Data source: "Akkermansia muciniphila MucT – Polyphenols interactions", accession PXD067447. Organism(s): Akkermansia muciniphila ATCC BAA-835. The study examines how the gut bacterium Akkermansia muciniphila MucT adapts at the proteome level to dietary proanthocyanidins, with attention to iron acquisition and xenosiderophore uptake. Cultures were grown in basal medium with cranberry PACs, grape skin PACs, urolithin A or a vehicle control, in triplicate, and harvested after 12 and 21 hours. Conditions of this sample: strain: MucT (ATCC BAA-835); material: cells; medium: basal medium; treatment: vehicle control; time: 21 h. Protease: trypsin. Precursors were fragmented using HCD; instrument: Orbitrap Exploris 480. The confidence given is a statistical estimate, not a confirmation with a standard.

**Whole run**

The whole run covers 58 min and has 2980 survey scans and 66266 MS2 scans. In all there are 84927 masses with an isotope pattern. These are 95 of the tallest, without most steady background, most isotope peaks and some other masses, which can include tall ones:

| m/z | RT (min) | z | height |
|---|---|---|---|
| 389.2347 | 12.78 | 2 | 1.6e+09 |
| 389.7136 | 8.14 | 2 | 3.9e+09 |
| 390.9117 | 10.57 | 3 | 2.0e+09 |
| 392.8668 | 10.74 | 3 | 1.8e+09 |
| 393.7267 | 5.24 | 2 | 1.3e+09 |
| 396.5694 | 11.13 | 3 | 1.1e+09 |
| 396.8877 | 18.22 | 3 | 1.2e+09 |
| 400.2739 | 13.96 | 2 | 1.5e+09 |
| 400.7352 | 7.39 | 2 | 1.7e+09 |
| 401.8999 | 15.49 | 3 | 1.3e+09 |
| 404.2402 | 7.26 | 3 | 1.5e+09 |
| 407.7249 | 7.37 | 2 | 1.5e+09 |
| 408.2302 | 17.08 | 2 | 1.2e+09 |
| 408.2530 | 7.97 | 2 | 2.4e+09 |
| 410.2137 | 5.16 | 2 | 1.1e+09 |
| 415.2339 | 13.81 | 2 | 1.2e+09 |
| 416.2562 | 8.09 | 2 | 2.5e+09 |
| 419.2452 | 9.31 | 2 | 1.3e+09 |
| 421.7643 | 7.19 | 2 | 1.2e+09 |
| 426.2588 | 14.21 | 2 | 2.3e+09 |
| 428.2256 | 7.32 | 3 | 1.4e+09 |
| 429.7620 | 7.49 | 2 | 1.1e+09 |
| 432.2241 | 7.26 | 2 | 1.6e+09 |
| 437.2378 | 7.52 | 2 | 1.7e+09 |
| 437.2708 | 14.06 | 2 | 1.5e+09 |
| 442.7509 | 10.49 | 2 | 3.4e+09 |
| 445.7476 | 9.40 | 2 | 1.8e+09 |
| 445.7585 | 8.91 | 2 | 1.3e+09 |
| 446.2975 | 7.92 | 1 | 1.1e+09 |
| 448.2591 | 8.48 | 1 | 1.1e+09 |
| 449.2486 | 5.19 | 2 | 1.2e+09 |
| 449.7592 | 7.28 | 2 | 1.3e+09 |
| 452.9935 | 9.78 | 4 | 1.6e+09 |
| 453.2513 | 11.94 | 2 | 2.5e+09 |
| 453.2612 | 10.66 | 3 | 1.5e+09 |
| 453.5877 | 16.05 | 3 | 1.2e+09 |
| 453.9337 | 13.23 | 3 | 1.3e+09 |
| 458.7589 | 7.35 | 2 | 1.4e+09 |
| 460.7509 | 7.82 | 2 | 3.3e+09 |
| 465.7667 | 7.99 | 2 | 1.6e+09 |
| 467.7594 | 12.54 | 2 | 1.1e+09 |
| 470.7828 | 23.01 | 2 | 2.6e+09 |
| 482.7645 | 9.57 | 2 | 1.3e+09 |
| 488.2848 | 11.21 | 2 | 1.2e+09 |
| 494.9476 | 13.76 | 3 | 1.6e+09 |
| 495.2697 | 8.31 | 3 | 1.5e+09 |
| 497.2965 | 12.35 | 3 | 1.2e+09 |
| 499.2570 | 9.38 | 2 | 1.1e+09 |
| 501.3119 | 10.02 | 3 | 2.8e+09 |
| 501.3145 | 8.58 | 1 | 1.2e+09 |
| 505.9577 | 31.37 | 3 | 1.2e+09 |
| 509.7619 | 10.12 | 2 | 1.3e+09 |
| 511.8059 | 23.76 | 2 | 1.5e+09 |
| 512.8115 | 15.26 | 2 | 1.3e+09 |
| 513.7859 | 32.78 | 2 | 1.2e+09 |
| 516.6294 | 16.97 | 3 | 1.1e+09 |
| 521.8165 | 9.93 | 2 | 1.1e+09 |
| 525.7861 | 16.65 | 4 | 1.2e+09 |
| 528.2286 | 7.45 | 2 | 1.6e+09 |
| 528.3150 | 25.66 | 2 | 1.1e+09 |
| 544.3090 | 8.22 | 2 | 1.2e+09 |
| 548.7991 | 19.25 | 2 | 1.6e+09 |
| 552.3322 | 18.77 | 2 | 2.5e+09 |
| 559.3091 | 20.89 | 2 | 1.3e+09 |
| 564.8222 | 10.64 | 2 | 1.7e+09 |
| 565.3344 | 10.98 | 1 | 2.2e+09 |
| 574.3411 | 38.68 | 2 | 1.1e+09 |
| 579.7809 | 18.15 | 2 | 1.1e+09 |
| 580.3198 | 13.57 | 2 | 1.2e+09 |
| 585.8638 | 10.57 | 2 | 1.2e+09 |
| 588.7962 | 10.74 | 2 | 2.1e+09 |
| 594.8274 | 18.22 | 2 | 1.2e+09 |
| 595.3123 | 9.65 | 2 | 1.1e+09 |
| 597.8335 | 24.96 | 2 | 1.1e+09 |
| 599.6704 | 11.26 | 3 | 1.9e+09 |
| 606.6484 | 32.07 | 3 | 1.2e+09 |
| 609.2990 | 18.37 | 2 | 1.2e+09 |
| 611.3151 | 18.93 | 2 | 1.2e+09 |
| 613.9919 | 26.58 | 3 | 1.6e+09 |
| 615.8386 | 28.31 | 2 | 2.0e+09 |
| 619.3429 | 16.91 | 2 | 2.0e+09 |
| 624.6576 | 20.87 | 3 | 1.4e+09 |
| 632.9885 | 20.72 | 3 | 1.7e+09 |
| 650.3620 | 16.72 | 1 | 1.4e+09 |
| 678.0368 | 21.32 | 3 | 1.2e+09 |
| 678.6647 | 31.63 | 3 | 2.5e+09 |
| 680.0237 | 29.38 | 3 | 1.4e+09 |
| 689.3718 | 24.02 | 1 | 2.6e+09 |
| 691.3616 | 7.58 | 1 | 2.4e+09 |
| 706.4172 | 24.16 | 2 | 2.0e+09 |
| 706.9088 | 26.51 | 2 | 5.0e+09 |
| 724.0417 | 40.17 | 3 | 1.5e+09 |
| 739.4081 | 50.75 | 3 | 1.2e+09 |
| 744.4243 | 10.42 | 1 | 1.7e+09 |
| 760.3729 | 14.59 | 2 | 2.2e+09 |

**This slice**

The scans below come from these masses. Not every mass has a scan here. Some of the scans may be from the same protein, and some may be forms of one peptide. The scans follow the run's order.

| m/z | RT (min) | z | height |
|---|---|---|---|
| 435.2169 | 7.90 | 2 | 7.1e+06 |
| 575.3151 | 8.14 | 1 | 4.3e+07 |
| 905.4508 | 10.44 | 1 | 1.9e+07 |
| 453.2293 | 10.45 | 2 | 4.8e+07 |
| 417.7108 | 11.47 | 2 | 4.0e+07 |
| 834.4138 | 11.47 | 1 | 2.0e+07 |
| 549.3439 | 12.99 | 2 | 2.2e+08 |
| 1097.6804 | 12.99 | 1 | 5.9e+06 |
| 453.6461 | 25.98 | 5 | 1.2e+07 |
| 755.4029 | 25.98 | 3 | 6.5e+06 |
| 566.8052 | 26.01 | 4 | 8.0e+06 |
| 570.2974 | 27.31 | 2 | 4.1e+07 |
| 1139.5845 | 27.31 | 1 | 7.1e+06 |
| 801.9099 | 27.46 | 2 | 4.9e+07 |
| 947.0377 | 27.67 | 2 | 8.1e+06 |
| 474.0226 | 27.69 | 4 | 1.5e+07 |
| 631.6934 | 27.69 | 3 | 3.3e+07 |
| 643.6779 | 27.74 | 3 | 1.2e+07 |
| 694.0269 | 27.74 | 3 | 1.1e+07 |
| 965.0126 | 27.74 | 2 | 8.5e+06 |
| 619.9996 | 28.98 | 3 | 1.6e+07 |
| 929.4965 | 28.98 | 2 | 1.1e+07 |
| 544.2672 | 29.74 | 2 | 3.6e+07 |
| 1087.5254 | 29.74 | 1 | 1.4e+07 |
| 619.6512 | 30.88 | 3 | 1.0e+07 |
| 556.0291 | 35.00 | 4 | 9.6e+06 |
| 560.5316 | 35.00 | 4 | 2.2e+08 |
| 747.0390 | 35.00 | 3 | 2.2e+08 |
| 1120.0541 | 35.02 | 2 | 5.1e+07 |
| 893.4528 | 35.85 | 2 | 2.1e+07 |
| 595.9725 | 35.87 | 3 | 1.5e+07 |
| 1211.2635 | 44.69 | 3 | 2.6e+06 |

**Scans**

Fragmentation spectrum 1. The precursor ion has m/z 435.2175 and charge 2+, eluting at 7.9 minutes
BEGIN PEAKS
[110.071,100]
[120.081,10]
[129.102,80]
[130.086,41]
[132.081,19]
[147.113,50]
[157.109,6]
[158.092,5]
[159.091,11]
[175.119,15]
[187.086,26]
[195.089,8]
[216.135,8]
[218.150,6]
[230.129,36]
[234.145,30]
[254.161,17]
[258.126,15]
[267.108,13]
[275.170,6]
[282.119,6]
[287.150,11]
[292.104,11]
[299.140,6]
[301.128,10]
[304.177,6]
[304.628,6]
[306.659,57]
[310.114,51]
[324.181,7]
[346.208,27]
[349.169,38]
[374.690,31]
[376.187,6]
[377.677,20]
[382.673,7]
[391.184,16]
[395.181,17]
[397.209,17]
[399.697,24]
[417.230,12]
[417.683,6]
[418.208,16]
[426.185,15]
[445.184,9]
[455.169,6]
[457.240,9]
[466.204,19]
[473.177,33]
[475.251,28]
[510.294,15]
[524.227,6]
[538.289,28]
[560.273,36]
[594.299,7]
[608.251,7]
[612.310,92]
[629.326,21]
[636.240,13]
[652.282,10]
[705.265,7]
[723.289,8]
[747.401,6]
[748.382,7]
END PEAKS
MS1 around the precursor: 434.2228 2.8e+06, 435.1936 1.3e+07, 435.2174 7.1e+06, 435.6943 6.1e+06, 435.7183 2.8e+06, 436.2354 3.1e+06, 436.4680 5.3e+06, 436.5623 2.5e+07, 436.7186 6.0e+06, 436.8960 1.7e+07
Proposed peptide: AWHEAGAK 99%
From: Enoyl-[acyl-carrier-protein] reductase [NADH] (Amuc_1642, B2UM18)
Explained peaks:
y1	147.11
y2	218.15
y3	275.17
y4	346.21
y5	475.25
y6	612.31
y6²⁺	306.66
y7²⁺	399.70
b2	258.13
b3	395.18
b4	524.23
b6	652.28
y1-H2O	129.10
y1-NH3	130.09
y5-H2O	457.24
y6-H2O	594.30
y7-NH3²⁺	391.18
a2	230.13
HE internal	267.11
Imm-H	110.07
Imm-W	159.09
Probably mixed in: DGHYYSK/2 at m/z 435.19, with y2 234.15, b3 310.11, y3 397.21, b4 473.18, y4 560.27, b5 636.24

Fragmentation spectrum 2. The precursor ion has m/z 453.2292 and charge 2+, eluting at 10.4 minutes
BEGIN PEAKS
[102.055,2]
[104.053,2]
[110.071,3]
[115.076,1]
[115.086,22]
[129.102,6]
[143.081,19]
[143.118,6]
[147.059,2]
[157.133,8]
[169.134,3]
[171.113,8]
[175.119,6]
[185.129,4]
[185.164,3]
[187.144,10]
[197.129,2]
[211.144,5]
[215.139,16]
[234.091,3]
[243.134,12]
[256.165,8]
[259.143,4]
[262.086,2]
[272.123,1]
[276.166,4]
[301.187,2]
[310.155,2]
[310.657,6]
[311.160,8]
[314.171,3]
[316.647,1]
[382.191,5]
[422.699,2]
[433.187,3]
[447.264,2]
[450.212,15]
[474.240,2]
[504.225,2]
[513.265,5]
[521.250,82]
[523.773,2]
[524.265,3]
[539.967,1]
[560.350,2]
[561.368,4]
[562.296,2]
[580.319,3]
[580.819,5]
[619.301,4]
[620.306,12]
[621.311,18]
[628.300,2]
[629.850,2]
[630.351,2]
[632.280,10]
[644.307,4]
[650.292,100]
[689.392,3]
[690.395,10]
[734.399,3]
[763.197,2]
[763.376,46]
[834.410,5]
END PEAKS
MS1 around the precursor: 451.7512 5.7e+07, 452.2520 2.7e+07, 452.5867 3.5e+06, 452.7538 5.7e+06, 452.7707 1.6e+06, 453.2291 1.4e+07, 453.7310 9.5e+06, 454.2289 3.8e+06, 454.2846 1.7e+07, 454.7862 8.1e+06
Proposed peptide: AALEAC(pam)TR 90%
From: Enoyl-[acyl-carrier-protein] reductase [NADH] (Amuc_1642, B2UM18)
Explained peaks:
y1	175.12
y2	276.17
y3	450.21
y4	521.25
y5	650.29
y6	763.38
y6²⁺	382.19
y7	834.41
b2	143.08
b3	256.17
y3-NH3	433.19
y4-NH3	504.23
y5-H2O	632.28
y5-H2O²⁺	316.65
a2	115.09
AL-CO internal	157.13
AL internal	185.13
LE-CO internal	215.14
LE internal	243.13
ALE internal	314.17
Imm-E	102.06

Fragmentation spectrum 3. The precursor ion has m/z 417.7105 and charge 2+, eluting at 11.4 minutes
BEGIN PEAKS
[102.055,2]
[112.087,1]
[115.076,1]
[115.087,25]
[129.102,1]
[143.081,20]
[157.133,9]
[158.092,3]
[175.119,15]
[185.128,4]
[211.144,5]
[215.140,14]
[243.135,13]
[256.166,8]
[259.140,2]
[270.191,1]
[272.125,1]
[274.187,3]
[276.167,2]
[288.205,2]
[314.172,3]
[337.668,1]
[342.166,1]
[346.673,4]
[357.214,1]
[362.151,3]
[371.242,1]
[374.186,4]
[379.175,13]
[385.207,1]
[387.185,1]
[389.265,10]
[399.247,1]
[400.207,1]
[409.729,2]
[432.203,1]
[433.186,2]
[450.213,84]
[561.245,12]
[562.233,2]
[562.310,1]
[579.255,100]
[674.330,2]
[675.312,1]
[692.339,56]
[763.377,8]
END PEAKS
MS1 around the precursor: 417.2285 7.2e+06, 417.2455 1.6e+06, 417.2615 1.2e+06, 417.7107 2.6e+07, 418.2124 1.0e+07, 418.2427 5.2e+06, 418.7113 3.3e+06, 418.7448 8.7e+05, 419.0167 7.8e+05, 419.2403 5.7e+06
Compared with scan 2, the neutral mass is about 71.04 Da lighter. The peaks in common include that scan's b2, b3, y1 and y2. Moved by the same mass, divided by the ion's charge: scan 2's y3 to 379.18, y4 to 450.21, y5 to 579.26, y6 to 692.34, y6²⁺ to 346.67.
Proposed peptide: AALEACTR 99%
From: Enoyl-[acyl-carrier-protein] reductase [NADH] (Amuc_1642, B2UM18)
Explained peaks:
y1	175.12
y2	276.17
y3	379.18
y4	450.21
y5	579.26
y6	692.34
y6²⁺	346.67
y7	763.38
b2	143.08
b3	256.17
b4	385.21
y1-NH3	158.09
y2-NH3	259.14
y3-NH3	362.15
y4-H2O	432.20
y4-NH3	433.19
y5-H2O	561.25
y5-NH3	562.23
y6-H2O	674.33
y6-NH3	675.31
y6-H2O²⁺	337.67
a2	115.09
a4	357.21
AL-CO internal	157.13
AL internal	185.13
LE-CO internal	215.14
LE internal	243.14
ALE internal	314.17
Imm-E	102.06
Imm-R-NH3	112.09

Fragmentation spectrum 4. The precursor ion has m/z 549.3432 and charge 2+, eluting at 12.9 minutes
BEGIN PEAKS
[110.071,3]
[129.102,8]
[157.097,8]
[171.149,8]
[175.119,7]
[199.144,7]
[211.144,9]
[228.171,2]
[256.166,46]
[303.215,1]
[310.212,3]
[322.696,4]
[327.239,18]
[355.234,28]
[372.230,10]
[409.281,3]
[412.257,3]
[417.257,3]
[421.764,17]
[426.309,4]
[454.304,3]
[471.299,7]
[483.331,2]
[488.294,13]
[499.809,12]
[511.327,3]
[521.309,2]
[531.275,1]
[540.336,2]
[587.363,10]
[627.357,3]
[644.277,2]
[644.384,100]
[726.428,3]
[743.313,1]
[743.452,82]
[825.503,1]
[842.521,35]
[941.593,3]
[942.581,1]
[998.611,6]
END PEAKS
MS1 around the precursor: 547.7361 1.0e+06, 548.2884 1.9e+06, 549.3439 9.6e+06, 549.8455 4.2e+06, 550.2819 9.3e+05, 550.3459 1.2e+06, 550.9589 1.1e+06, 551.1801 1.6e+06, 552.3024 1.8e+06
Proposed peptide: VGVVVGVANKR 99%
From: Enoyl-[acyl-carrier-protein] reductase [NADH] (Amuc_1642, B2UM18)
Explained peaks:
y1	175.12
y2	303.22
y3	417.26
y4	488.29
y5	587.36
y6	644.38
y6²⁺	322.70
y7	743.45
y7²⁺	372.23
y8	842.52
y8²⁺	421.76
y9	941.59
y9²⁺	471.30
y10	998.61
y10²⁺	499.81
b2	157.10
b3	256.17
b4	355.23
b5	454.30
b6	511.33
y6-NH3	627.36
y7-NH3	726.43
a2	129.10
a3	228.17
a4	327.24
a5	426.31
a6	483.33
parent-H2O²⁺	540.34
VV-CO internal	171.15
VV internal	199.14

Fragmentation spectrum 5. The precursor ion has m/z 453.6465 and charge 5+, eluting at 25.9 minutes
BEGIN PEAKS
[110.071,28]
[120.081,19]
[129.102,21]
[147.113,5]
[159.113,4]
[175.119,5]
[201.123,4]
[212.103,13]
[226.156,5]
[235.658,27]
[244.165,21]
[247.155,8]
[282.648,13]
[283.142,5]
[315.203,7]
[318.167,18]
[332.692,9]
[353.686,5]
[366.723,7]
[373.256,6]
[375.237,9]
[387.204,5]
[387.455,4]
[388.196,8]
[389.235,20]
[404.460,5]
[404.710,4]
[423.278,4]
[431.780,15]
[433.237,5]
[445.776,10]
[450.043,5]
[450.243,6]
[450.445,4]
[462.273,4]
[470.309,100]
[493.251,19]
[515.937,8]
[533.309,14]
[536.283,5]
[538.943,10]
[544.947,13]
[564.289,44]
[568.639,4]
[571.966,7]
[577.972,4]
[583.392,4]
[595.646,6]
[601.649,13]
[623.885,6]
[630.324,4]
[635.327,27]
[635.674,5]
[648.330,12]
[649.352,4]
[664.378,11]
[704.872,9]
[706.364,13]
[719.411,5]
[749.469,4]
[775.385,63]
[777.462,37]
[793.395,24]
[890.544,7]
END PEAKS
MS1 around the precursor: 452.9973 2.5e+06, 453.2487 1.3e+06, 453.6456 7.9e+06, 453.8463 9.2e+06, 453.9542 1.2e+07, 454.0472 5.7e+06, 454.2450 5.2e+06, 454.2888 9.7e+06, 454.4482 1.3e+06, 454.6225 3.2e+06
Proposed peptide: VRQHTDKVDCLLHSVAFAPK 99%
From: Enoyl-[acyl-carrier-protein] reductase [NADH] (Amuc_1642, B2UM18)
Explained peaks:
y1	147.11
y2	244.17
y3	315.20
y4	462.27
y5	533.31
y7	719.41
b7²⁺	433.24
b11²⁺	648.33
b12²⁺	704.87
b13³⁺	515.94
b14³⁺	544.95
b15³⁺	577.97
b16³⁺	601.65
y1-H2O	129.10
y2-H2O	226.16
b2-NH3²⁺	120.08
parent-H2O⁵⁺	450.04
parent-NH3⁵⁺	450.24
AFAP internal	387.20
Imm-H	110.07
parent-NH3⁵⁺ 13C	450.45
Probably mixed in: LKGHLDLIPVVR/3 at m/z 453.95, with y1 175.12, y3 373.26, y4 470.31, y5 583.39, b6 664.38, b7 777.46, b8 890.54

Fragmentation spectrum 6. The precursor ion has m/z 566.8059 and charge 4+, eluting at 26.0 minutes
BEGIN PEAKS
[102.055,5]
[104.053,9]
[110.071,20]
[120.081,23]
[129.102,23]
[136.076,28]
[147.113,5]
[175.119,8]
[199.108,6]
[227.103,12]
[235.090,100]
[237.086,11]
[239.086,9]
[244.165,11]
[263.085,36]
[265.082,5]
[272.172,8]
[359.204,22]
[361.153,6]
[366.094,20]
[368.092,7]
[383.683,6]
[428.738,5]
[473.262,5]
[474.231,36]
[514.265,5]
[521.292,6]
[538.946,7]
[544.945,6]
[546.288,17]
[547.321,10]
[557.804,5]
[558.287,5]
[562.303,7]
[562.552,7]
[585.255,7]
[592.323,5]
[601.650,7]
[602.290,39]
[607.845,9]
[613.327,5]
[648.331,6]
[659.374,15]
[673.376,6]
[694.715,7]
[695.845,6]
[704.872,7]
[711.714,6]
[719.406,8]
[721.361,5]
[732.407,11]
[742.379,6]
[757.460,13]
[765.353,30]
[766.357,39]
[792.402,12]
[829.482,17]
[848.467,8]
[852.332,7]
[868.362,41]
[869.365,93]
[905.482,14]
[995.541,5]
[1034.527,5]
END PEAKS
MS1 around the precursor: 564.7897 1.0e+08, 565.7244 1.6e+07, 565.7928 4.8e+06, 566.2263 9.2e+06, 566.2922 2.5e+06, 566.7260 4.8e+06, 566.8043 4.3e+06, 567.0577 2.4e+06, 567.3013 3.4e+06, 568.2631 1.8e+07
The same neutral mass as scan 5, in a different charge state and at about the same time. Recurring here: scan 5's b11²⁺, b12²⁺, b14³⁺, b16³⁺, y1, y2 and y7.
Proposed peptide: VRQHTDKVDCLLHSVAFAPK 90%
From: Enoyl-[acyl-carrier-protein] reductase [NADH] (Amuc_1642, B2UM18)
Explained peaks:
y1	147.11
y2	244.17
y7	719.41
y8²⁺	428.74
b4	521.29
b11²⁺	648.33
b12²⁺	704.87
b14³⁺	544.95
b16³⁺	601.65
y1-H2O	129.10
b2-NH3²⁺	120.08
parent-H2O⁴⁺	562.30
parent-NH3⁴⁺	562.55
Imm-H	110.07

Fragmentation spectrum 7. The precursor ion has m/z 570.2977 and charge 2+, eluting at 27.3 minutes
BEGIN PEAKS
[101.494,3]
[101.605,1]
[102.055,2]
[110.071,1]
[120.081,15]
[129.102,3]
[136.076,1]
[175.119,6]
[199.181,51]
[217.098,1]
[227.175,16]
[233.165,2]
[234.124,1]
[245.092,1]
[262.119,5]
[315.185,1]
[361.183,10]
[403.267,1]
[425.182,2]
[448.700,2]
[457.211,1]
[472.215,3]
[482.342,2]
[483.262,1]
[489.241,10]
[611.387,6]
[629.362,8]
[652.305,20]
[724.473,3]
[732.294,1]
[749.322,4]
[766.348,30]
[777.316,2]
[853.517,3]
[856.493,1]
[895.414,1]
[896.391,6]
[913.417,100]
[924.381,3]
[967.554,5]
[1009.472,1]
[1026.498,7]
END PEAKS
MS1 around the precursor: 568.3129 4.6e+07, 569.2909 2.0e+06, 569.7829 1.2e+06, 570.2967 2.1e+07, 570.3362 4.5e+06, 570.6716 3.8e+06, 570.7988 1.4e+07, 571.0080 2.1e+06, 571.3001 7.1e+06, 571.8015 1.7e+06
Proposed peptide: LIFNYQGER 99%
From: Enoyl-[acyl-carrier-protein] reductase [NADH] (Amuc_1642, B2UM18)
Explained peaks:
y1	175.12
y3	361.18
y4	489.24
y5	652.31
y6	766.35
y7	913.42
y7²⁺	457.21
y8	1026.50
b2	227.18
y4-NH3	472.22
y6-NH3	749.32
y7-H2O	895.41
y7-NH3	896.39
y7-NH3²⁺	448.70
y8-NH3	1009.47
a2	199.18
FN-CO internal	234.12
FN internal	262.12
FNY internal	425.18
Imm-E	102.06
Imm-F	120.08
Imm-Y	136.08

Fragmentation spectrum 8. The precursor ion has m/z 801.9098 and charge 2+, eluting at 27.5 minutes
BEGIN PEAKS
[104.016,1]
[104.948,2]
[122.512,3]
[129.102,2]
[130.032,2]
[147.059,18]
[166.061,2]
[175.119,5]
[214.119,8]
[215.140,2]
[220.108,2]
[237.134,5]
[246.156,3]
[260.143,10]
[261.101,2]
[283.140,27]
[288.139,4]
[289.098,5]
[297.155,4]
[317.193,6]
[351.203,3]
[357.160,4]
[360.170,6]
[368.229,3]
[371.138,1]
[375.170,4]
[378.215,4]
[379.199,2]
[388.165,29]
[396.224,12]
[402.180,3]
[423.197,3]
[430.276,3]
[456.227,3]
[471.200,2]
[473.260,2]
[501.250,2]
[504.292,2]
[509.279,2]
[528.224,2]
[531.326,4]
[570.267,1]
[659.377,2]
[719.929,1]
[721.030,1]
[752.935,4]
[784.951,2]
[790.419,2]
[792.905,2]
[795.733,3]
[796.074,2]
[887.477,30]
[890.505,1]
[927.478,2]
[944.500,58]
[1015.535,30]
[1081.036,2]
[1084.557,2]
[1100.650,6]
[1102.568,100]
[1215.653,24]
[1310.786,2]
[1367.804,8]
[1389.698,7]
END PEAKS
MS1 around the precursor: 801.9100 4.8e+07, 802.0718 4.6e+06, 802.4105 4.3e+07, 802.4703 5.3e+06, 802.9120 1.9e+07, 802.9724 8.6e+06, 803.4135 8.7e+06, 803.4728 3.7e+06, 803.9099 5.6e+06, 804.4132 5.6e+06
Proposed peptide: VNC(pam)ISAGPMQTLAAR 90%
From: Enoyl-[acyl-carrier-protein] reductase [NADH] (Amuc_1642, B2UM18)
Explained peaks:
y1	175.12
y2	246.16
y3	317.19
y4	430.28
y5	531.33
y6	659.38
y7	790.42
y8	887.48
y9	944.50
y10	1015.54
y11	1102.57
y12	1215.65
y13	1389.70
b2	214.12
b3	388.17
b4	501.25
y9-NH3	927.48
y11-H2O	1084.56
b3-NH3	371.14
b5-H2O	570.27
a3	360.17
parent-H2O²⁺	792.91
TL internal	215.14
C(pam)I-CO internal	260.14
NC(pam)-CO internal	261.10
C(pam)I internal	288.14
NC(pam) internal	289.10
PMQ internal	357.16
C(pam)IS internal	375.17
NC(pam)I internal	402.18

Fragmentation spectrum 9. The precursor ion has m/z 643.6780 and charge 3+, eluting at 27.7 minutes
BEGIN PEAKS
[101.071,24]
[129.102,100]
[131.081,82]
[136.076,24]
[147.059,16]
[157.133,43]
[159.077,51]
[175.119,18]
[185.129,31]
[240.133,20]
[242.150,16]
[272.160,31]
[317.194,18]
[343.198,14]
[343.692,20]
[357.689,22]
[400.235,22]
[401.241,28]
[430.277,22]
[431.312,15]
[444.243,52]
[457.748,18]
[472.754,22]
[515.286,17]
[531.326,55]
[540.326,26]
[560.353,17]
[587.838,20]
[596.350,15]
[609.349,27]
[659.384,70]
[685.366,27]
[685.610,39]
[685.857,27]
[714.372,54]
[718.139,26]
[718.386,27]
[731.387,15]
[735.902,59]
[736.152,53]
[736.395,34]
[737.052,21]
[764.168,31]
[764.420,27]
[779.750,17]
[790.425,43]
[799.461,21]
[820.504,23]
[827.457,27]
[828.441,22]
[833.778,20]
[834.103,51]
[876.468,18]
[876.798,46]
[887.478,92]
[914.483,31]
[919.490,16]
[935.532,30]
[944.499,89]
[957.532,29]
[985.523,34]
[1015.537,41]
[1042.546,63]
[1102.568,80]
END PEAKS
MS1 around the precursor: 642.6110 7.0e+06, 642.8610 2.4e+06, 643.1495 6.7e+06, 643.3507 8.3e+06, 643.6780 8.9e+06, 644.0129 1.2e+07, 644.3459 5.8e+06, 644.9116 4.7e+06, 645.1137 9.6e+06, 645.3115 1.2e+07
Against scan 8, the neutral mass is about 326.21 Da heavier. Shared peaks include scan 8's y4, y5, y6, y7, y8, y9, y10 and y11. Shifted by that mass: scan 8's b2 to 540.33 (b5 here), b3 to 714.37 (b6 here), b4 to 827.46 (b7 here).
Proposed peptide: GIRVNC(pam)ISAGPMQTLAAR 75%; else another sequence or form 25%
From: Enoyl-[acyl-carrier-protein] reductase [NADH] (Amuc_1642, B2UM18), if the peptide is right
Explained peaks:
y1	175.12
y3	317.19
y4	430.28
y5	531.33
y6	659.38
y7	790.43
y8	887.48
y8²⁺	444.24
y9	944.50
y9²⁺	472.75
y10	1015.54
y11	1102.57
b5	540.33
b6	714.37
b6²⁺	357.69
b7	827.46
b8	914.48
b8²⁺	457.75
b9	985.52
b10	1042.55
a7	799.46
a9	957.53
SA-CO internal	131.08
LA-CO internal	157.13
SA internal	159.08
LA internal	185.13
ISA internal	272.16
QTL internal	343.20
Imm-Q	101.07

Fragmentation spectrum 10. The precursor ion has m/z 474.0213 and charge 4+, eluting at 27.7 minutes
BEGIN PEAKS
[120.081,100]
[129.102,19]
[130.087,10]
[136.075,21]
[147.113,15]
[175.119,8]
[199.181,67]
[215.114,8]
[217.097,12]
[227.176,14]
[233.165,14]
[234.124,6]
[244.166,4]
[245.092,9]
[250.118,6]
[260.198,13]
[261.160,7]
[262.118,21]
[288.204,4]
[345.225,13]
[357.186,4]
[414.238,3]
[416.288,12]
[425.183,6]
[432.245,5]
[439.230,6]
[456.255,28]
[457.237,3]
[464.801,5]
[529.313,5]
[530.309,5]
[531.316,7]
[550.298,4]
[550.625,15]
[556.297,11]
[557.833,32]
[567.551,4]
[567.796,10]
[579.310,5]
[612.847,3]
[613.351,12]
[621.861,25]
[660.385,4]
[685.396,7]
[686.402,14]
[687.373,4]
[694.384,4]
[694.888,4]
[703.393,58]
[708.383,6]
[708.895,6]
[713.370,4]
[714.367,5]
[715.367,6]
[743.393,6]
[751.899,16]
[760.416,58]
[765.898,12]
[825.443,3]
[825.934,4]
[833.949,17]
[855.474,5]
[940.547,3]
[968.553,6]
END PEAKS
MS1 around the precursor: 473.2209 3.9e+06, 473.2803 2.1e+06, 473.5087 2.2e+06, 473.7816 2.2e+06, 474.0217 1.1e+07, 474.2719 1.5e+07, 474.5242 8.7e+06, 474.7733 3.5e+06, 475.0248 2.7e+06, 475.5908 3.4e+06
Proposed peptide: LIFNYQGERLKDGVLK 99%
From: Enoyl-[acyl-carrier-protein] reductase [NADH] (Amuc_1642, B2UM18)
Explained peaks:
y1	147.11
y2	260.20
y4	416.29
y5	531.32
y8²⁺	464.80
y10²⁺	557.83
y11²⁺	621.86
y12²⁺	703.39
y13²⁺	760.42
y14²⁺	833.95
y14³⁺	556.30
b2	227.18
y1-H2O	129.10
y1-NH3	130.09
y11-NH3²⁺	613.35
y12-H2O²⁺	694.38
y13-NH3²⁺	751.90
y14-NH3²⁺	825.44
a2	199.18
IF-CO internal	233.17
FN-CO internal	234.12
IF internal	261.16
FN internal	262.12
FNY internal	425.18
GERL internal	456.26
Imm-F	120.08
Imm-Y	136.08
y12-H2O²⁺ 13C	694.89

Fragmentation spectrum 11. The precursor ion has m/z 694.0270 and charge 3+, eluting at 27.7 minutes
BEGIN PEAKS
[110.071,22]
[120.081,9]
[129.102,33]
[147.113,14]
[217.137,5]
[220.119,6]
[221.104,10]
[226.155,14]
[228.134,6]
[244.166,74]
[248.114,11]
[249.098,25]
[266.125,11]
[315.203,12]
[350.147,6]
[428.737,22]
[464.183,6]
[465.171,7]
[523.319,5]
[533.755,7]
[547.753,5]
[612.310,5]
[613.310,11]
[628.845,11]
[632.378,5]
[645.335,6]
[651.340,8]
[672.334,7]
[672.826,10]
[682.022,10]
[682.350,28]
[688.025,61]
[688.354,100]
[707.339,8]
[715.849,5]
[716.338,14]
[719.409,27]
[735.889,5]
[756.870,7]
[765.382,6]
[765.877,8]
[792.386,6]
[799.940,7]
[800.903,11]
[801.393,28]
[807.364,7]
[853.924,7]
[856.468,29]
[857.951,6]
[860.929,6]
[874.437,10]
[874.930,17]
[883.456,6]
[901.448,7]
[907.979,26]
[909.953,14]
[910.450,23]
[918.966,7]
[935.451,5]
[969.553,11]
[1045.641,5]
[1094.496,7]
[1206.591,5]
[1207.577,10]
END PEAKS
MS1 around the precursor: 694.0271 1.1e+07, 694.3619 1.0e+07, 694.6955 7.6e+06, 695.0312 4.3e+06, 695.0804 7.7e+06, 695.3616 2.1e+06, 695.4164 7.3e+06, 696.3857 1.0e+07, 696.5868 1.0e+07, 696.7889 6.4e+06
Relative to scan 6, this peptide measures about 184.14 Da lighter. Shared peaks include that scan's y1, y2, y7 and y8²⁺.
Proposed peptide: QHTDKVDC(pam)LLHSVAFAPK 75%; else another sequence or form 25%
From: Enoyl-[acyl-carrier-protein] reductase [NADH] (Amuc_1642, B2UM18), if the peptide is right
Explained peaks:
y1	147.11
y2	244.17
y3	315.20
y6	632.38
y7	719.41
y8	856.47
y8²⁺	428.74
y9	969.55
y11²⁺	628.85
y13²⁺	735.89
y14²⁺	799.94
y16²⁺	907.98
y17³⁺	651.34
b2	266.13
b16²⁺	918.97
y1-H2O	129.10
y2-H2O	226.16
b2-H2O	248.11
b2-NH3	249.10
b3-NH3	350.15
b4-NH3	465.17
b7-NH3	807.36
b9-NH3	1094.50
b9-NH3²⁺	547.75
b10-H2O	1206.59
b10-NH3	1207.58
b11-H2O²⁺	672.33
b11-NH3²⁺	672.83
b12-H2O²⁺	715.85
b12-NH3²⁺	716.34
b13-H2O²⁺	765.38
b13-NH3²⁺	765.88
b14-H2O²⁺	800.90
b14-NH3²⁺	801.39
b15-H2O²⁺	874.44
b15-NH3²⁺	874.93
b16-H2O²⁺	909.95
b16-NH3²⁺	910.45
parent-H2O³⁺	688.03
parent-NH3³⁺	688.35
Imm-H	110.07
Imm-F	120.08

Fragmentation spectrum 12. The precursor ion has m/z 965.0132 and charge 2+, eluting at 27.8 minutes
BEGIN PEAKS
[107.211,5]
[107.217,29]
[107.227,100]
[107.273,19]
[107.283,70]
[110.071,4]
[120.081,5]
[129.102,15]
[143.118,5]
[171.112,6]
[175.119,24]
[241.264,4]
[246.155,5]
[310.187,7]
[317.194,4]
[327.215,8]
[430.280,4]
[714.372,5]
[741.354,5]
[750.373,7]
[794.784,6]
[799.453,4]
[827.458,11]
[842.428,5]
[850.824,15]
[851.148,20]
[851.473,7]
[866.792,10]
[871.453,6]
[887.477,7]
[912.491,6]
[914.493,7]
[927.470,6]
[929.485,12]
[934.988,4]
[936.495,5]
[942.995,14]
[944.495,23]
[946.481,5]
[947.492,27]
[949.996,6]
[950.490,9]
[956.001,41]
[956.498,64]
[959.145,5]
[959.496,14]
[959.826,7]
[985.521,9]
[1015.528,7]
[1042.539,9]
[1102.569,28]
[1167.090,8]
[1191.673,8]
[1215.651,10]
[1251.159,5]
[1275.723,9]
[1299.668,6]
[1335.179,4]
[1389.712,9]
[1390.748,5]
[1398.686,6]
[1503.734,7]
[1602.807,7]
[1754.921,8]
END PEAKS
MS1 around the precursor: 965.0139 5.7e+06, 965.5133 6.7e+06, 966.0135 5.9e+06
Relative to scan 8, this peptide measures about 326.21 Da heavier. Recurring here: that scan's y3, y4, y8, y9, y10, y11, y12 and y13. Shifted by that mass: that scan's b3 to 714.37 (b6 here), b4 to 827.46 (b7 here).
Proposed peptide: GIRVNC(pam)ISAGPMQTLAAR 90%
From: Enoyl-[acyl-carrier-protein] reductase [NADH] (Amuc_1642, B2UM18)
Explained peaks:
y1	175.12
y2	246.16
y3	317.19
y4	430.28
y8	887.48
y9	944.50
y10	1015.53
y11	1102.57
y12	1215.65
y13	1389.71
y14	1503.73
y15	1602.81
y17²⁺	936.50
b2	171.11
b3	327.22
b6	714.37
b7	827.46
b8	914.49
b9	985.52
b10	1042.54
b13	1398.69
b14²⁺	750.37
b16²⁺	842.43
b17	1754.92
y9-NH3	927.47
y16-NH3²⁺	871.45
b3-NH3	310.19
a2	143.12
parent-H2O²⁺	956.00
parent-NH3²⁺	956.50

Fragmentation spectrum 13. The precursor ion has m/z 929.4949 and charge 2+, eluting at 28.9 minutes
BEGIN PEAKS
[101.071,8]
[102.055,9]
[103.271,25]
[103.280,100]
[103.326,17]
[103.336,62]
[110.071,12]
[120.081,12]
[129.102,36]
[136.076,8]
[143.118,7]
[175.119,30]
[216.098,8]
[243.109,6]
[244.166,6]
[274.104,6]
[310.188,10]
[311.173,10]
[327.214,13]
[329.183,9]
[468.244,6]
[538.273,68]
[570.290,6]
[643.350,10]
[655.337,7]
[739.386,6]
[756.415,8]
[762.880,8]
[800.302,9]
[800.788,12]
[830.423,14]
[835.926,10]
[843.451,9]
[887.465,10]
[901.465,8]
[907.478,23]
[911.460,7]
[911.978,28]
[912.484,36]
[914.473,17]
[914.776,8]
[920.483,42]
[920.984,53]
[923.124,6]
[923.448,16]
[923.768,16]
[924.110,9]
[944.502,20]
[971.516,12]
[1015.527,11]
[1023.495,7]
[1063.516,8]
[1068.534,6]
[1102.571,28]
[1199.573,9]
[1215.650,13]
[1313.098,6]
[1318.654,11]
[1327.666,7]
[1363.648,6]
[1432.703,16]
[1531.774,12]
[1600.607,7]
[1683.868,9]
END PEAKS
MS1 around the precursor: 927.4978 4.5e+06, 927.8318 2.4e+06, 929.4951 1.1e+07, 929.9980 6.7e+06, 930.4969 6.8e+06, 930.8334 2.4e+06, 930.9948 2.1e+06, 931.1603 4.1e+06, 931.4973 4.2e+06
Relative to scan 12, this peptide measures about 71.04 Da lighter. Recurring here: that scan's b3, y1, y8, y9, y10, y11 and y12. Moved by the same mass: scan 12's b7 to 756.42, b8 to 843.45, b9 to 914.47, b10 to 971.52, b13 to 1327.67.
Proposed peptide: GIRVNCISAGPMQTLAAR 99%
From: Enoyl-[acyl-carrier-protein] reductase [NADH] (Amuc_1642, B2UM18)
Explained peaks:
y1	175.12
y8	887.47
y9	944.50
y10	1015.53
y11	1102.57
y12	1215.65
y13	1318.65
y14	1432.70
y15	1531.77
b3	327.21
b7	756.42
b8	843.45
b9	914.47
b10	971.52
b13	1327.67
b17	1683.87
y16-NH3²⁺	835.93
b3-NH3	310.19
b7-NH3	739.39
b13-H2O²⁺	655.34
b15-NH3²⁺	762.88
a2	143.12
parent-H2O²⁺	920.48
parent-NH3²⁺	920.98
SAG internal	216.10
ISAG internal	329.18
Imm-Q	101.07

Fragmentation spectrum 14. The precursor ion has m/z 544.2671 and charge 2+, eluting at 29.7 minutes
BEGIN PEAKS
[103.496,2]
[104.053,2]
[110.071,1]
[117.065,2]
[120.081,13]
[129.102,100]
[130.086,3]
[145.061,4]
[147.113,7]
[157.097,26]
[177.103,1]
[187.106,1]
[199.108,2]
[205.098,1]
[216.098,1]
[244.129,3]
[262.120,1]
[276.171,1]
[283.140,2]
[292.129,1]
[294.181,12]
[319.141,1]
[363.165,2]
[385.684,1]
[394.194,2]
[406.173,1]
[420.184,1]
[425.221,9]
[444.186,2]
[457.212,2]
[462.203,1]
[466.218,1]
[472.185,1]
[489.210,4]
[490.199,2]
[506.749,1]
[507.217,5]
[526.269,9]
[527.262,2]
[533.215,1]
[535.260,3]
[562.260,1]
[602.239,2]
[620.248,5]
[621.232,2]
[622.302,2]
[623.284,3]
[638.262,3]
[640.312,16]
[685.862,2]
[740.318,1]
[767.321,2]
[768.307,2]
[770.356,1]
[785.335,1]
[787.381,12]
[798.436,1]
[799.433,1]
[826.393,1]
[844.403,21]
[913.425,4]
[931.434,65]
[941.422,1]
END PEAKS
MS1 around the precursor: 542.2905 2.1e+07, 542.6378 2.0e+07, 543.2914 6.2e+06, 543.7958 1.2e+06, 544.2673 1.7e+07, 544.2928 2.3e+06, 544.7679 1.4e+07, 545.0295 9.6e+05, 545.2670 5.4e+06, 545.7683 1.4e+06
Proposed peptide: GVSGFNTMFK 99%
From: Enoyl-[acyl-carrier-protein] reductase [NADH] (Amuc_1642, B2UM18)
Explained peaks:
y1	147.11
y2	294.18
y3	425.22
y4	526.27
y5	640.31
y6	787.38
y6²⁺	394.19
y7	844.40
y8	931.43
y8²⁺	466.22
b2	157.10
b3	244.13
b6	562.26
b9	941.42
y1-NH3	130.09
y2-H2O	276.17
y5-H2O	622.30
y5-NH3	623.28
y6-NH3	770.36
y6-NH3²⁺	385.68
y7-H2O	826.39
y8-H2O	913.43
y8-H2O²⁺	457.21
y9-H2O²⁺	506.75
b4-H2O	283.14
a2	129.10
parent-H2O²⁺	535.26
SG-CO internal	117.07
SG internal	145.06
GF-CO internal	177.10
VS internal	187.11
GF internal	205.10
NT internal	216.10
FN internal	262.12
SGF internal	292.13
GFN internal	319.14
FNT internal	363.17
SGFN internal	406.17
GFNT internal	420.18
Imm-M	104.05
Imm-F	120.08

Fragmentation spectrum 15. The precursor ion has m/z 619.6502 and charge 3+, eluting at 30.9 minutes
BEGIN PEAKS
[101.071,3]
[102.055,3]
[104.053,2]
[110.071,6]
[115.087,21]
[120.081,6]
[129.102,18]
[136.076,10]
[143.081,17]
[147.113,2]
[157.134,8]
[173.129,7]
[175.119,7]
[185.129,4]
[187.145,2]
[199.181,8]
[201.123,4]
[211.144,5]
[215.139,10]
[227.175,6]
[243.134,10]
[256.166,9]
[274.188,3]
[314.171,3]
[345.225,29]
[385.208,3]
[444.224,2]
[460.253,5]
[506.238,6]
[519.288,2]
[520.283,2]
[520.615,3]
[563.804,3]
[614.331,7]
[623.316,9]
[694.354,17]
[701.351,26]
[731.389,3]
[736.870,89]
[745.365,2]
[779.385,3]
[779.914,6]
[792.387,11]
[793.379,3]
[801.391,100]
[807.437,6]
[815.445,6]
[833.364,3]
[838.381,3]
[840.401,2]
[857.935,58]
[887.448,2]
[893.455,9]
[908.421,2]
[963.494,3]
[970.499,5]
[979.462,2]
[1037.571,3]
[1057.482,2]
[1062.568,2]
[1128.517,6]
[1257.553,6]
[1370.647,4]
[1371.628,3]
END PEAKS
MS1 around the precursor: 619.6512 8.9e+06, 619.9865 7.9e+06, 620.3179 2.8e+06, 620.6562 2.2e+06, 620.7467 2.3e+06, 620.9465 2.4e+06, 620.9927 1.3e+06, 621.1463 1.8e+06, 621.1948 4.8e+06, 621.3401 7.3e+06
Compared with scan 2, the neutral mass is about 951.48 Da heavier. Shared peaks include that scan's b2, b3 and y1. Shifted by that mass, divided by the ion's charge: that scan's y6²⁺ to 857.94 (y14²⁺ here).
Proposed peptide: AALEAC(pam)TRYLAYDLGR 90%
From: Enoyl-[acyl-carrier-protein] reductase [NADH] (Amuc_1642, B2UM18)
Explained peaks:
y1	175.12
y3	345.23
y4	460.25
y5	623.32
y6	694.35
y7	807.44
y8	970.50
y9²⁺	563.80
y10²⁺	614.33
y11²⁺	701.35
y12²⁺	736.87
y13²⁺	801.39
y14²⁺	857.94
y15²⁺	893.46
b2	143.08
b3	256.17
b4	385.21
b8	887.45
b8²⁺	444.22
y13-H2O²⁺	792.39
a2	115.09
AL-CO internal	157.13
AL internal	185.13
LE-CO internal	215.14
LE internal	243.13
ALE internal	314.17
Imm-E	102.06
Imm-Y	136.08

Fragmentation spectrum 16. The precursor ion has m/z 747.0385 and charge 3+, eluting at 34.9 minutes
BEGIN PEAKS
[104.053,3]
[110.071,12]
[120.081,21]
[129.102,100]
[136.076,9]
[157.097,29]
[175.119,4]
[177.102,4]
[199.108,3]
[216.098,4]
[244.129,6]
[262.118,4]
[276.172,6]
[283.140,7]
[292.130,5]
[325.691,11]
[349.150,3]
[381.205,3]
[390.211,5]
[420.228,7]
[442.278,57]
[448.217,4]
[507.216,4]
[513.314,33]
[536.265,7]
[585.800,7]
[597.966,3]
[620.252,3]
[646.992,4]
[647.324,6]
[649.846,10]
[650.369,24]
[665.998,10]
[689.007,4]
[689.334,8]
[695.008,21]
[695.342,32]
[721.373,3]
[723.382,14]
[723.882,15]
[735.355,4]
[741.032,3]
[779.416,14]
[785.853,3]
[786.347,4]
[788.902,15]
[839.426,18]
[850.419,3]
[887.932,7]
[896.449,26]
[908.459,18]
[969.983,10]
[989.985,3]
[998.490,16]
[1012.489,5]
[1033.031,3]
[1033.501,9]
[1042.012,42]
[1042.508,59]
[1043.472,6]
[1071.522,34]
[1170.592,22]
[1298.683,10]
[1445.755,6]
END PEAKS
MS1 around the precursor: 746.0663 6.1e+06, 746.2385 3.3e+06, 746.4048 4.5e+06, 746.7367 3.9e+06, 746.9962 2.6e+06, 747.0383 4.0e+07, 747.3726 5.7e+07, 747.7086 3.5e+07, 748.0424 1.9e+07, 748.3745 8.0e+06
Relative to scan 14, this peptide measures about 1151.57 Da heavier. Shared peaks include scan 14's b2 and b3. Moved by the same mass, divided by the ion's charge: scan 14's y1 to 1298.68 (y11 here), y2 to 1445.76 (y12 here), y6²⁺ to 969.98 (y16²⁺ here), y8²⁺ to 1042.01 (y18²⁺ here).
Proposed peptide: GVSGFNTMFKVYEEHAPLGR 99%
From: Enoyl-[acyl-carrier-protein] reductase [NADH] (Amuc_1642, B2UM18)
Explained peaks:
y1	175.12
y4	442.28
y5	513.31
y6	650.37
y6²⁺	325.69
y7	779.42
y7²⁺	390.21
y8	908.46
y9	1071.52
y9²⁺	536.27
y10	1170.59
y10²⁺	585.80
y11	1298.68
y11²⁺	649.85
y12	1445.76
y12²⁺	723.38
y13²⁺	788.90
y14²⁺	839.43
y15²⁺	896.45
y16²⁺	969.98
y17²⁺	998.49
y17³⁺	666.00
y18²⁺	1042.01
y18³⁺	695.01
b2	157.10
b3	244.13
b5	448.22
y7-H2O²⁺	381.21
y15-NH3²⁺	887.93
y17-NH3²⁺	989.99
y18-NH3²⁺	1033.50
b4-H2O	283.14
a2	129.10
parent-H2O³⁺	741.03
NT internal	216.10
FN internal	262.12
FK internal	276.17
SGF internal	292.13
Imm-M	104.05
Imm-H	110.07
Imm-F	120.08
Imm-Y	136.08
y18³⁺ 13C	695.34
y12²⁺ 13C	723.88
y18²⁺ 13C	1042.51

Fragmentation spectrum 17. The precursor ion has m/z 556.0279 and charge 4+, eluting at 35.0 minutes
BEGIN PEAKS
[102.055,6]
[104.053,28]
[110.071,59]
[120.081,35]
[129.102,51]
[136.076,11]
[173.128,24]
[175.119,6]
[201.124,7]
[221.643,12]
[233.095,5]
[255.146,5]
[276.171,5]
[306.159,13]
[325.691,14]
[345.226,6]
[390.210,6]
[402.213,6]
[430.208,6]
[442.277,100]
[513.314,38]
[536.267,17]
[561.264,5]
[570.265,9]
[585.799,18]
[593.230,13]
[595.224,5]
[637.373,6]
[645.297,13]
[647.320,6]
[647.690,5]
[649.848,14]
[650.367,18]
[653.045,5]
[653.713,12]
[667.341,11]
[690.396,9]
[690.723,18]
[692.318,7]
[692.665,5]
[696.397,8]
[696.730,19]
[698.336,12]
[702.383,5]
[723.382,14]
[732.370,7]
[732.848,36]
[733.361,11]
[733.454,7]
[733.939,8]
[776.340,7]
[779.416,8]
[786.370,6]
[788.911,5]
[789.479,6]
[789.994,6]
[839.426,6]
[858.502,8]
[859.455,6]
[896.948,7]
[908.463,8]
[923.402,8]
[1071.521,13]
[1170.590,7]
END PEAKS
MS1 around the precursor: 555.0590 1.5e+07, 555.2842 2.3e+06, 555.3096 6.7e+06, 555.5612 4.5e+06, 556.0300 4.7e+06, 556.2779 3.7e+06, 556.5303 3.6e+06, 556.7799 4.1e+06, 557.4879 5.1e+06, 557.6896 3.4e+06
Compared with scan 16, the neutral mass is about 18.01 Da lighter. Recurring here: that scan's y9, y9²⁺, y10, y10²⁺, y11²⁺, y12²⁺, y13²⁺ and y14²⁺. Shifted by that mass: scan 16's b5 to 430.21.
Proposed peptide: GVS(-h2o)GFNTMFKVYEEHAPLGR 70%; else GVSGFNT(-h2o)MFKVYEEHAPLGR 10%; else another sequence or form 20%
The fragments leave the site open.
From: Enoyl-[acyl-carrier-protein] reductase [NADH] (Amuc_1642, B2UM18), if the peptide is right
Explained peaks (first sequence):
y1	175.12
y3	345.23
y4	442.28
y4²⁺	221.64
y5	513.31
y6	650.37
y6²⁺	325.69
y7	779.42
y7²⁺	390.21
y8	908.46
y9	1071.52
y9²⁺	536.27
y10	1170.59
y10²⁺	585.80
y11²⁺	649.85
y12²⁺	723.38
y13²⁺	788.91
y14²⁺	839.43
b5	430.21
b7	645.30
b8	776.34
b9	923.40
b14²⁺	786.37
b15³⁺	570.27
a2	129.10
a5	402.21
TM internal	233.10
FK internal	276.17
Imm-E	102.06
Imm-M	104.05
Imm-H	110.07
Imm-F	120.08
Imm-Y	136.08

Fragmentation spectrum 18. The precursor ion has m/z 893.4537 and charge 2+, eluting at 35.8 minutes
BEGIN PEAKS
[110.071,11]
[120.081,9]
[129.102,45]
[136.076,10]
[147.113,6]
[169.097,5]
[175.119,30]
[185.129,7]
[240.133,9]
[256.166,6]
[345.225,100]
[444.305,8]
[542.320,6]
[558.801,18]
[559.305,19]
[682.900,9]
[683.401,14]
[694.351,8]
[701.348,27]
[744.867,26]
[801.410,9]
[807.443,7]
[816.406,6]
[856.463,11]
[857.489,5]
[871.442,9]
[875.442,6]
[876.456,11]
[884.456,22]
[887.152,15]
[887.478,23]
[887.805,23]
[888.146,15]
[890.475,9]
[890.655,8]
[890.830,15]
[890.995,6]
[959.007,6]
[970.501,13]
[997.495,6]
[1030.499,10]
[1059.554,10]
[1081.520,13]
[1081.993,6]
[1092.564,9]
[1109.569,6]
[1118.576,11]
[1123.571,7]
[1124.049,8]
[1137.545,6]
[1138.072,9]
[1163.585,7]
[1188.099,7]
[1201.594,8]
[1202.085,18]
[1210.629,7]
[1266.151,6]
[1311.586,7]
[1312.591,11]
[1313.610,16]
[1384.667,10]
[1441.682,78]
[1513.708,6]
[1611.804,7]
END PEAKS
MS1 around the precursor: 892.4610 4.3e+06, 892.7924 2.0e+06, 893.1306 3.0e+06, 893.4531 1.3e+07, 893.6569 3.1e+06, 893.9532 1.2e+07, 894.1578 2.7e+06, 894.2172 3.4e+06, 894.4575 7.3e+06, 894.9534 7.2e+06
Against scan 15, the neutral mass is about 71.04 Da lighter. The peaks in common include that scan's b3, y1, y3, y6, y7 and y8. Moved by the same mass, divided by the ion's charge: scan 15's b8 to 816.41, y12²⁺ to 701.35.
Proposed peptide: AALEACTRYLAYDLGR 99%
From: Enoyl-[acyl-carrier-protein] reductase [NADH] (Amuc_1642, B2UM18)
Explained peaks:
y1	175.12
y3	345.23
y6	694.35
y7	807.44
y8	970.50
y12²⁺	701.35
b3	256.17
b8	816.41
b10	1092.56
b11	1163.59
b13	1441.68
b15	1611.80
y9-NH3	1109.57
y10-NH3	1210.63
y12-NH3	1384.67
y13-NH3	1513.71
parent-H2O²⁺	884.46
AL internal	185.13
Imm-Y	136.08

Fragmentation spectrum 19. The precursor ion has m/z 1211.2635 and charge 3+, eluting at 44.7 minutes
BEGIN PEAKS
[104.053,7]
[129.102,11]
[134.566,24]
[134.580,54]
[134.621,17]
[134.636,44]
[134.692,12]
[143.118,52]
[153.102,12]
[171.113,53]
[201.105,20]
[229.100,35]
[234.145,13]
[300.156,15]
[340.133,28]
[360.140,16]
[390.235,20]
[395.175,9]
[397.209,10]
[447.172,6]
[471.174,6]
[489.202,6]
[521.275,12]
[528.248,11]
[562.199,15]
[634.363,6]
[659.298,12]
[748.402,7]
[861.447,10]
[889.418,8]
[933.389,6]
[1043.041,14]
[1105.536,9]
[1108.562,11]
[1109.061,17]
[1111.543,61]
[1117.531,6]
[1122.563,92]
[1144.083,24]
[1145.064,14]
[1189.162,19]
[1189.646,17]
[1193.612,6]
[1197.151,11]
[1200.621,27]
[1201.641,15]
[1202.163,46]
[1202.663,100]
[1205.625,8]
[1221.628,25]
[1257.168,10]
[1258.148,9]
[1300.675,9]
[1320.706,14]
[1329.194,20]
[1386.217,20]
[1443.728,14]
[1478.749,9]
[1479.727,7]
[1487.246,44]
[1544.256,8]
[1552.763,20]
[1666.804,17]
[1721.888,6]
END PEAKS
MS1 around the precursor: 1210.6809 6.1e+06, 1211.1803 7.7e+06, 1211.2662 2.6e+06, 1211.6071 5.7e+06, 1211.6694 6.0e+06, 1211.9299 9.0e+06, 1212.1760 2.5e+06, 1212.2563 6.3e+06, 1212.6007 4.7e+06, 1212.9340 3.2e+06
Proposed peptide: AVEPMMSDNGSILAMSYLGSEKVVPNYNLMGVSK 99%
From: Enoyl-[acyl-carrier-protein] reductase [NADH] (Amuc_1642, B2UM18)
Explained peaks:
y2	234.15
y4	390.24
y5	521.28
y6	634.36
y7	748.40
y10	1122.56
y11	1221.63
y12	1320.71
y16	1721.89
y16²⁺	861.45
y19²⁺	1043.04
y20²⁺	1108.56
y21²⁺	1144.08
y22²⁺	1200.62
y23²⁺	1257.17
y24²⁺	1300.68
y25²⁺	1329.19
y26²⁺	1386.22
y27²⁺	1443.73
y28²⁺	1487.25
y29²⁺	1552.76
y31²⁺	1666.80
y31³⁺	1111.54
b2	171.11
b3	300.16
b4	397.21
b5	528.25
b6	659.30
y1-H2O	129.10
y10-NH3	1105.54
y28-NH3²⁺	1478.75
y29-NH3²⁺	1544.26
b2-H2O	153.10
a2	143.12
PM-CO internal	201.11
PM internal	229.10
PMM internal	360.14
PMMS internal	447.17
PMMSD internal	562.20
Imm-M	104.05
y20²⁺ 13C	1109.06

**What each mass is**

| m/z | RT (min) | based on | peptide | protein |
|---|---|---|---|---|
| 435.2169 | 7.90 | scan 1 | AWHEAGAK | Enoyl-[acyl-carrier-protein] reductase [NADH] (B2UM18) |
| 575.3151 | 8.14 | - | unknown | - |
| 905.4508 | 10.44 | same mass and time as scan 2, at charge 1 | AALEAC(pam)TR | Enoyl-[acyl-carrier-protein] reductase [NADH] (B2UM18) |
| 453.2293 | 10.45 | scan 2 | AALEAC(pam)TR | Enoyl-[acyl-carrier-protein] reductase [NADH] (B2UM18) |
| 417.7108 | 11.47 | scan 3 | AALEACTR | Enoyl-[acyl-carrier-protein] reductase [NADH] (B2UM18) |
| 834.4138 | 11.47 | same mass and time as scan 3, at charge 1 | AALEACTR | Enoyl-[acyl-carrier-protein] reductase [NADH] (B2UM18) |
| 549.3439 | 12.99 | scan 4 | VGVVVGVANKR | Enoyl-[acyl-carrier-protein] reductase [NADH] (B2UM18) |
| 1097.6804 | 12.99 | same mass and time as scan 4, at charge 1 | VGVVVGVANKR | Enoyl-[acyl-carrier-protein] reductase [NADH] (B2UM18) |
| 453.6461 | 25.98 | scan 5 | VRQHTDKVDCLLHSVAFAPK | Enoyl-[acyl-carrier-protein] reductase [NADH] (B2UM18) |
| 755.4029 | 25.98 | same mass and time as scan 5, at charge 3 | VRQHTDKVDCLLHSVAFAPK | Enoyl-[acyl-carrier-protein] reductase [NADH] (B2UM18) |
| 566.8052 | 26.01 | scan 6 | VRQHTDKVDCLLHSVAFAPK | Enoyl-[acyl-carrier-protein] reductase [NADH] (B2UM18) |
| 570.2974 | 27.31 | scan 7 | LIFNYQGER | Enoyl-[acyl-carrier-protein] reductase [NADH] (B2UM18) |
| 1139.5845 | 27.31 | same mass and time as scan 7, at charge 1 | LIFNYQGER | Enoyl-[acyl-carrier-protein] reductase [NADH] (B2UM18) |
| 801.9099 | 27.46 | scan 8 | VNC(pam)ISAGPMQTLAAR | Enoyl-[acyl-carrier-protein] reductase [NADH] (B2UM18) |
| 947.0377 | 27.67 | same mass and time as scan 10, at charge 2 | LIFNYQGERLKDGVLK | Enoyl-[acyl-carrier-protein] reductase [NADH] (B2UM18) |
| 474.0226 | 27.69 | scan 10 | LIFNYQGERLKDGVLK | Enoyl-[acyl-carrier-protein] reductase [NADH] (B2UM18) |
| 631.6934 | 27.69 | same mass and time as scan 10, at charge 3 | LIFNYQGERLKDGVLK | Enoyl-[acyl-carrier-protein] reductase [NADH] (B2UM18) |
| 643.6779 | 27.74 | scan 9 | GIRVNC(pam)ISAGPMQTLAAR (uncertain) | Enoyl-[acyl-carrier-protein] reductase [NADH] (B2UM18), if the peptide is right |
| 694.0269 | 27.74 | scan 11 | QHTDKVDC(pam)LLHSVAFAPK (uncertain) | Enoyl-[acyl-carrier-protein] reductase [NADH] (B2UM18), if the peptide is right |
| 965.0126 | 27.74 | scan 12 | GIRVNC(pam)ISAGPMQTLAAR | Enoyl-[acyl-carrier-protein] reductase [NADH] (B2UM18) |
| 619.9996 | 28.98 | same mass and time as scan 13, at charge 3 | GIRVNCISAGPMQTLAAR | Enoyl-[acyl-carrier-protein] reductase [NADH] (B2UM18) |
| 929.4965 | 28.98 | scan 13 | GIRVNCISAGPMQTLAAR | Enoyl-[acyl-carrier-protein] reductase [NADH] (B2UM18) |
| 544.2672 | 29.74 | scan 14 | GVSGFNTMFK | Enoyl-[acyl-carrier-protein] reductase [NADH] (B2UM18) |
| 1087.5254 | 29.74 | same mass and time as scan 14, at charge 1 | GVSGFNTMFK | Enoyl-[acyl-carrier-protein] reductase [NADH] (B2UM18) |
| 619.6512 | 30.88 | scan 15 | AALEAC(pam)TRYLAYDLGR | Enoyl-[acyl-carrier-protein] reductase [NADH] (B2UM18) |
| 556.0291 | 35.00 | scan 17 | GVS(-h2o)GFNTMFKVYEEHAPLGR (uncertain) | Enoyl-[acyl-carrier-protein] reductase [NADH] (B2UM18), if the peptide is right |
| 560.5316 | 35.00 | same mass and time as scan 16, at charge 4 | GVSGFNTMFKVYEEHAPLGR | Enoyl-[acyl-carrier-protein] reductase [NADH] (B2UM18) |
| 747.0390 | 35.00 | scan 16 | GVSGFNTMFKVYEEHAPLGR | Enoyl-[acyl-carrier-protein] reductase [NADH] (B2UM18) |
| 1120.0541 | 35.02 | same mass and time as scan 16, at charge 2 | GVSGFNTMFKVYEEHAPLGR | Enoyl-[acyl-carrier-protein] reductase [NADH] (B2UM18) |
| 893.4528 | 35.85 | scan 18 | AALEACTRYLAYDLGR | Enoyl-[acyl-carrier-protein] reductase [NADH] (B2UM18) |
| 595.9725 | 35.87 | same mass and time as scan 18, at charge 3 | AALEACTRYLAYDLGR | Enoyl-[acyl-carrier-protein] reductase [NADH] (B2UM18) |
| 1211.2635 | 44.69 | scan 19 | AVEPMMSDNGSILAMSYLGSEKVVPNYNLMGVSK | Enoyl-[acyl-carrier-protein] reductase [NADH] (B2UM18) |

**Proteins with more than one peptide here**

- Scans 1, 2, 3, 4, 5, 6, 7, 8, 10, 12, 13, 14, 15, 16, 18 and 19: 12 peptides of Enoyl-[acyl-carrier-protein] reductase [NADH] (Amuc_1642, B2UM18). These scans cover residues 10-20, 29-52, 82-101, 133-182 and 185-222 of its 260 residues. Scans 9, 11 and 17 may belong here too.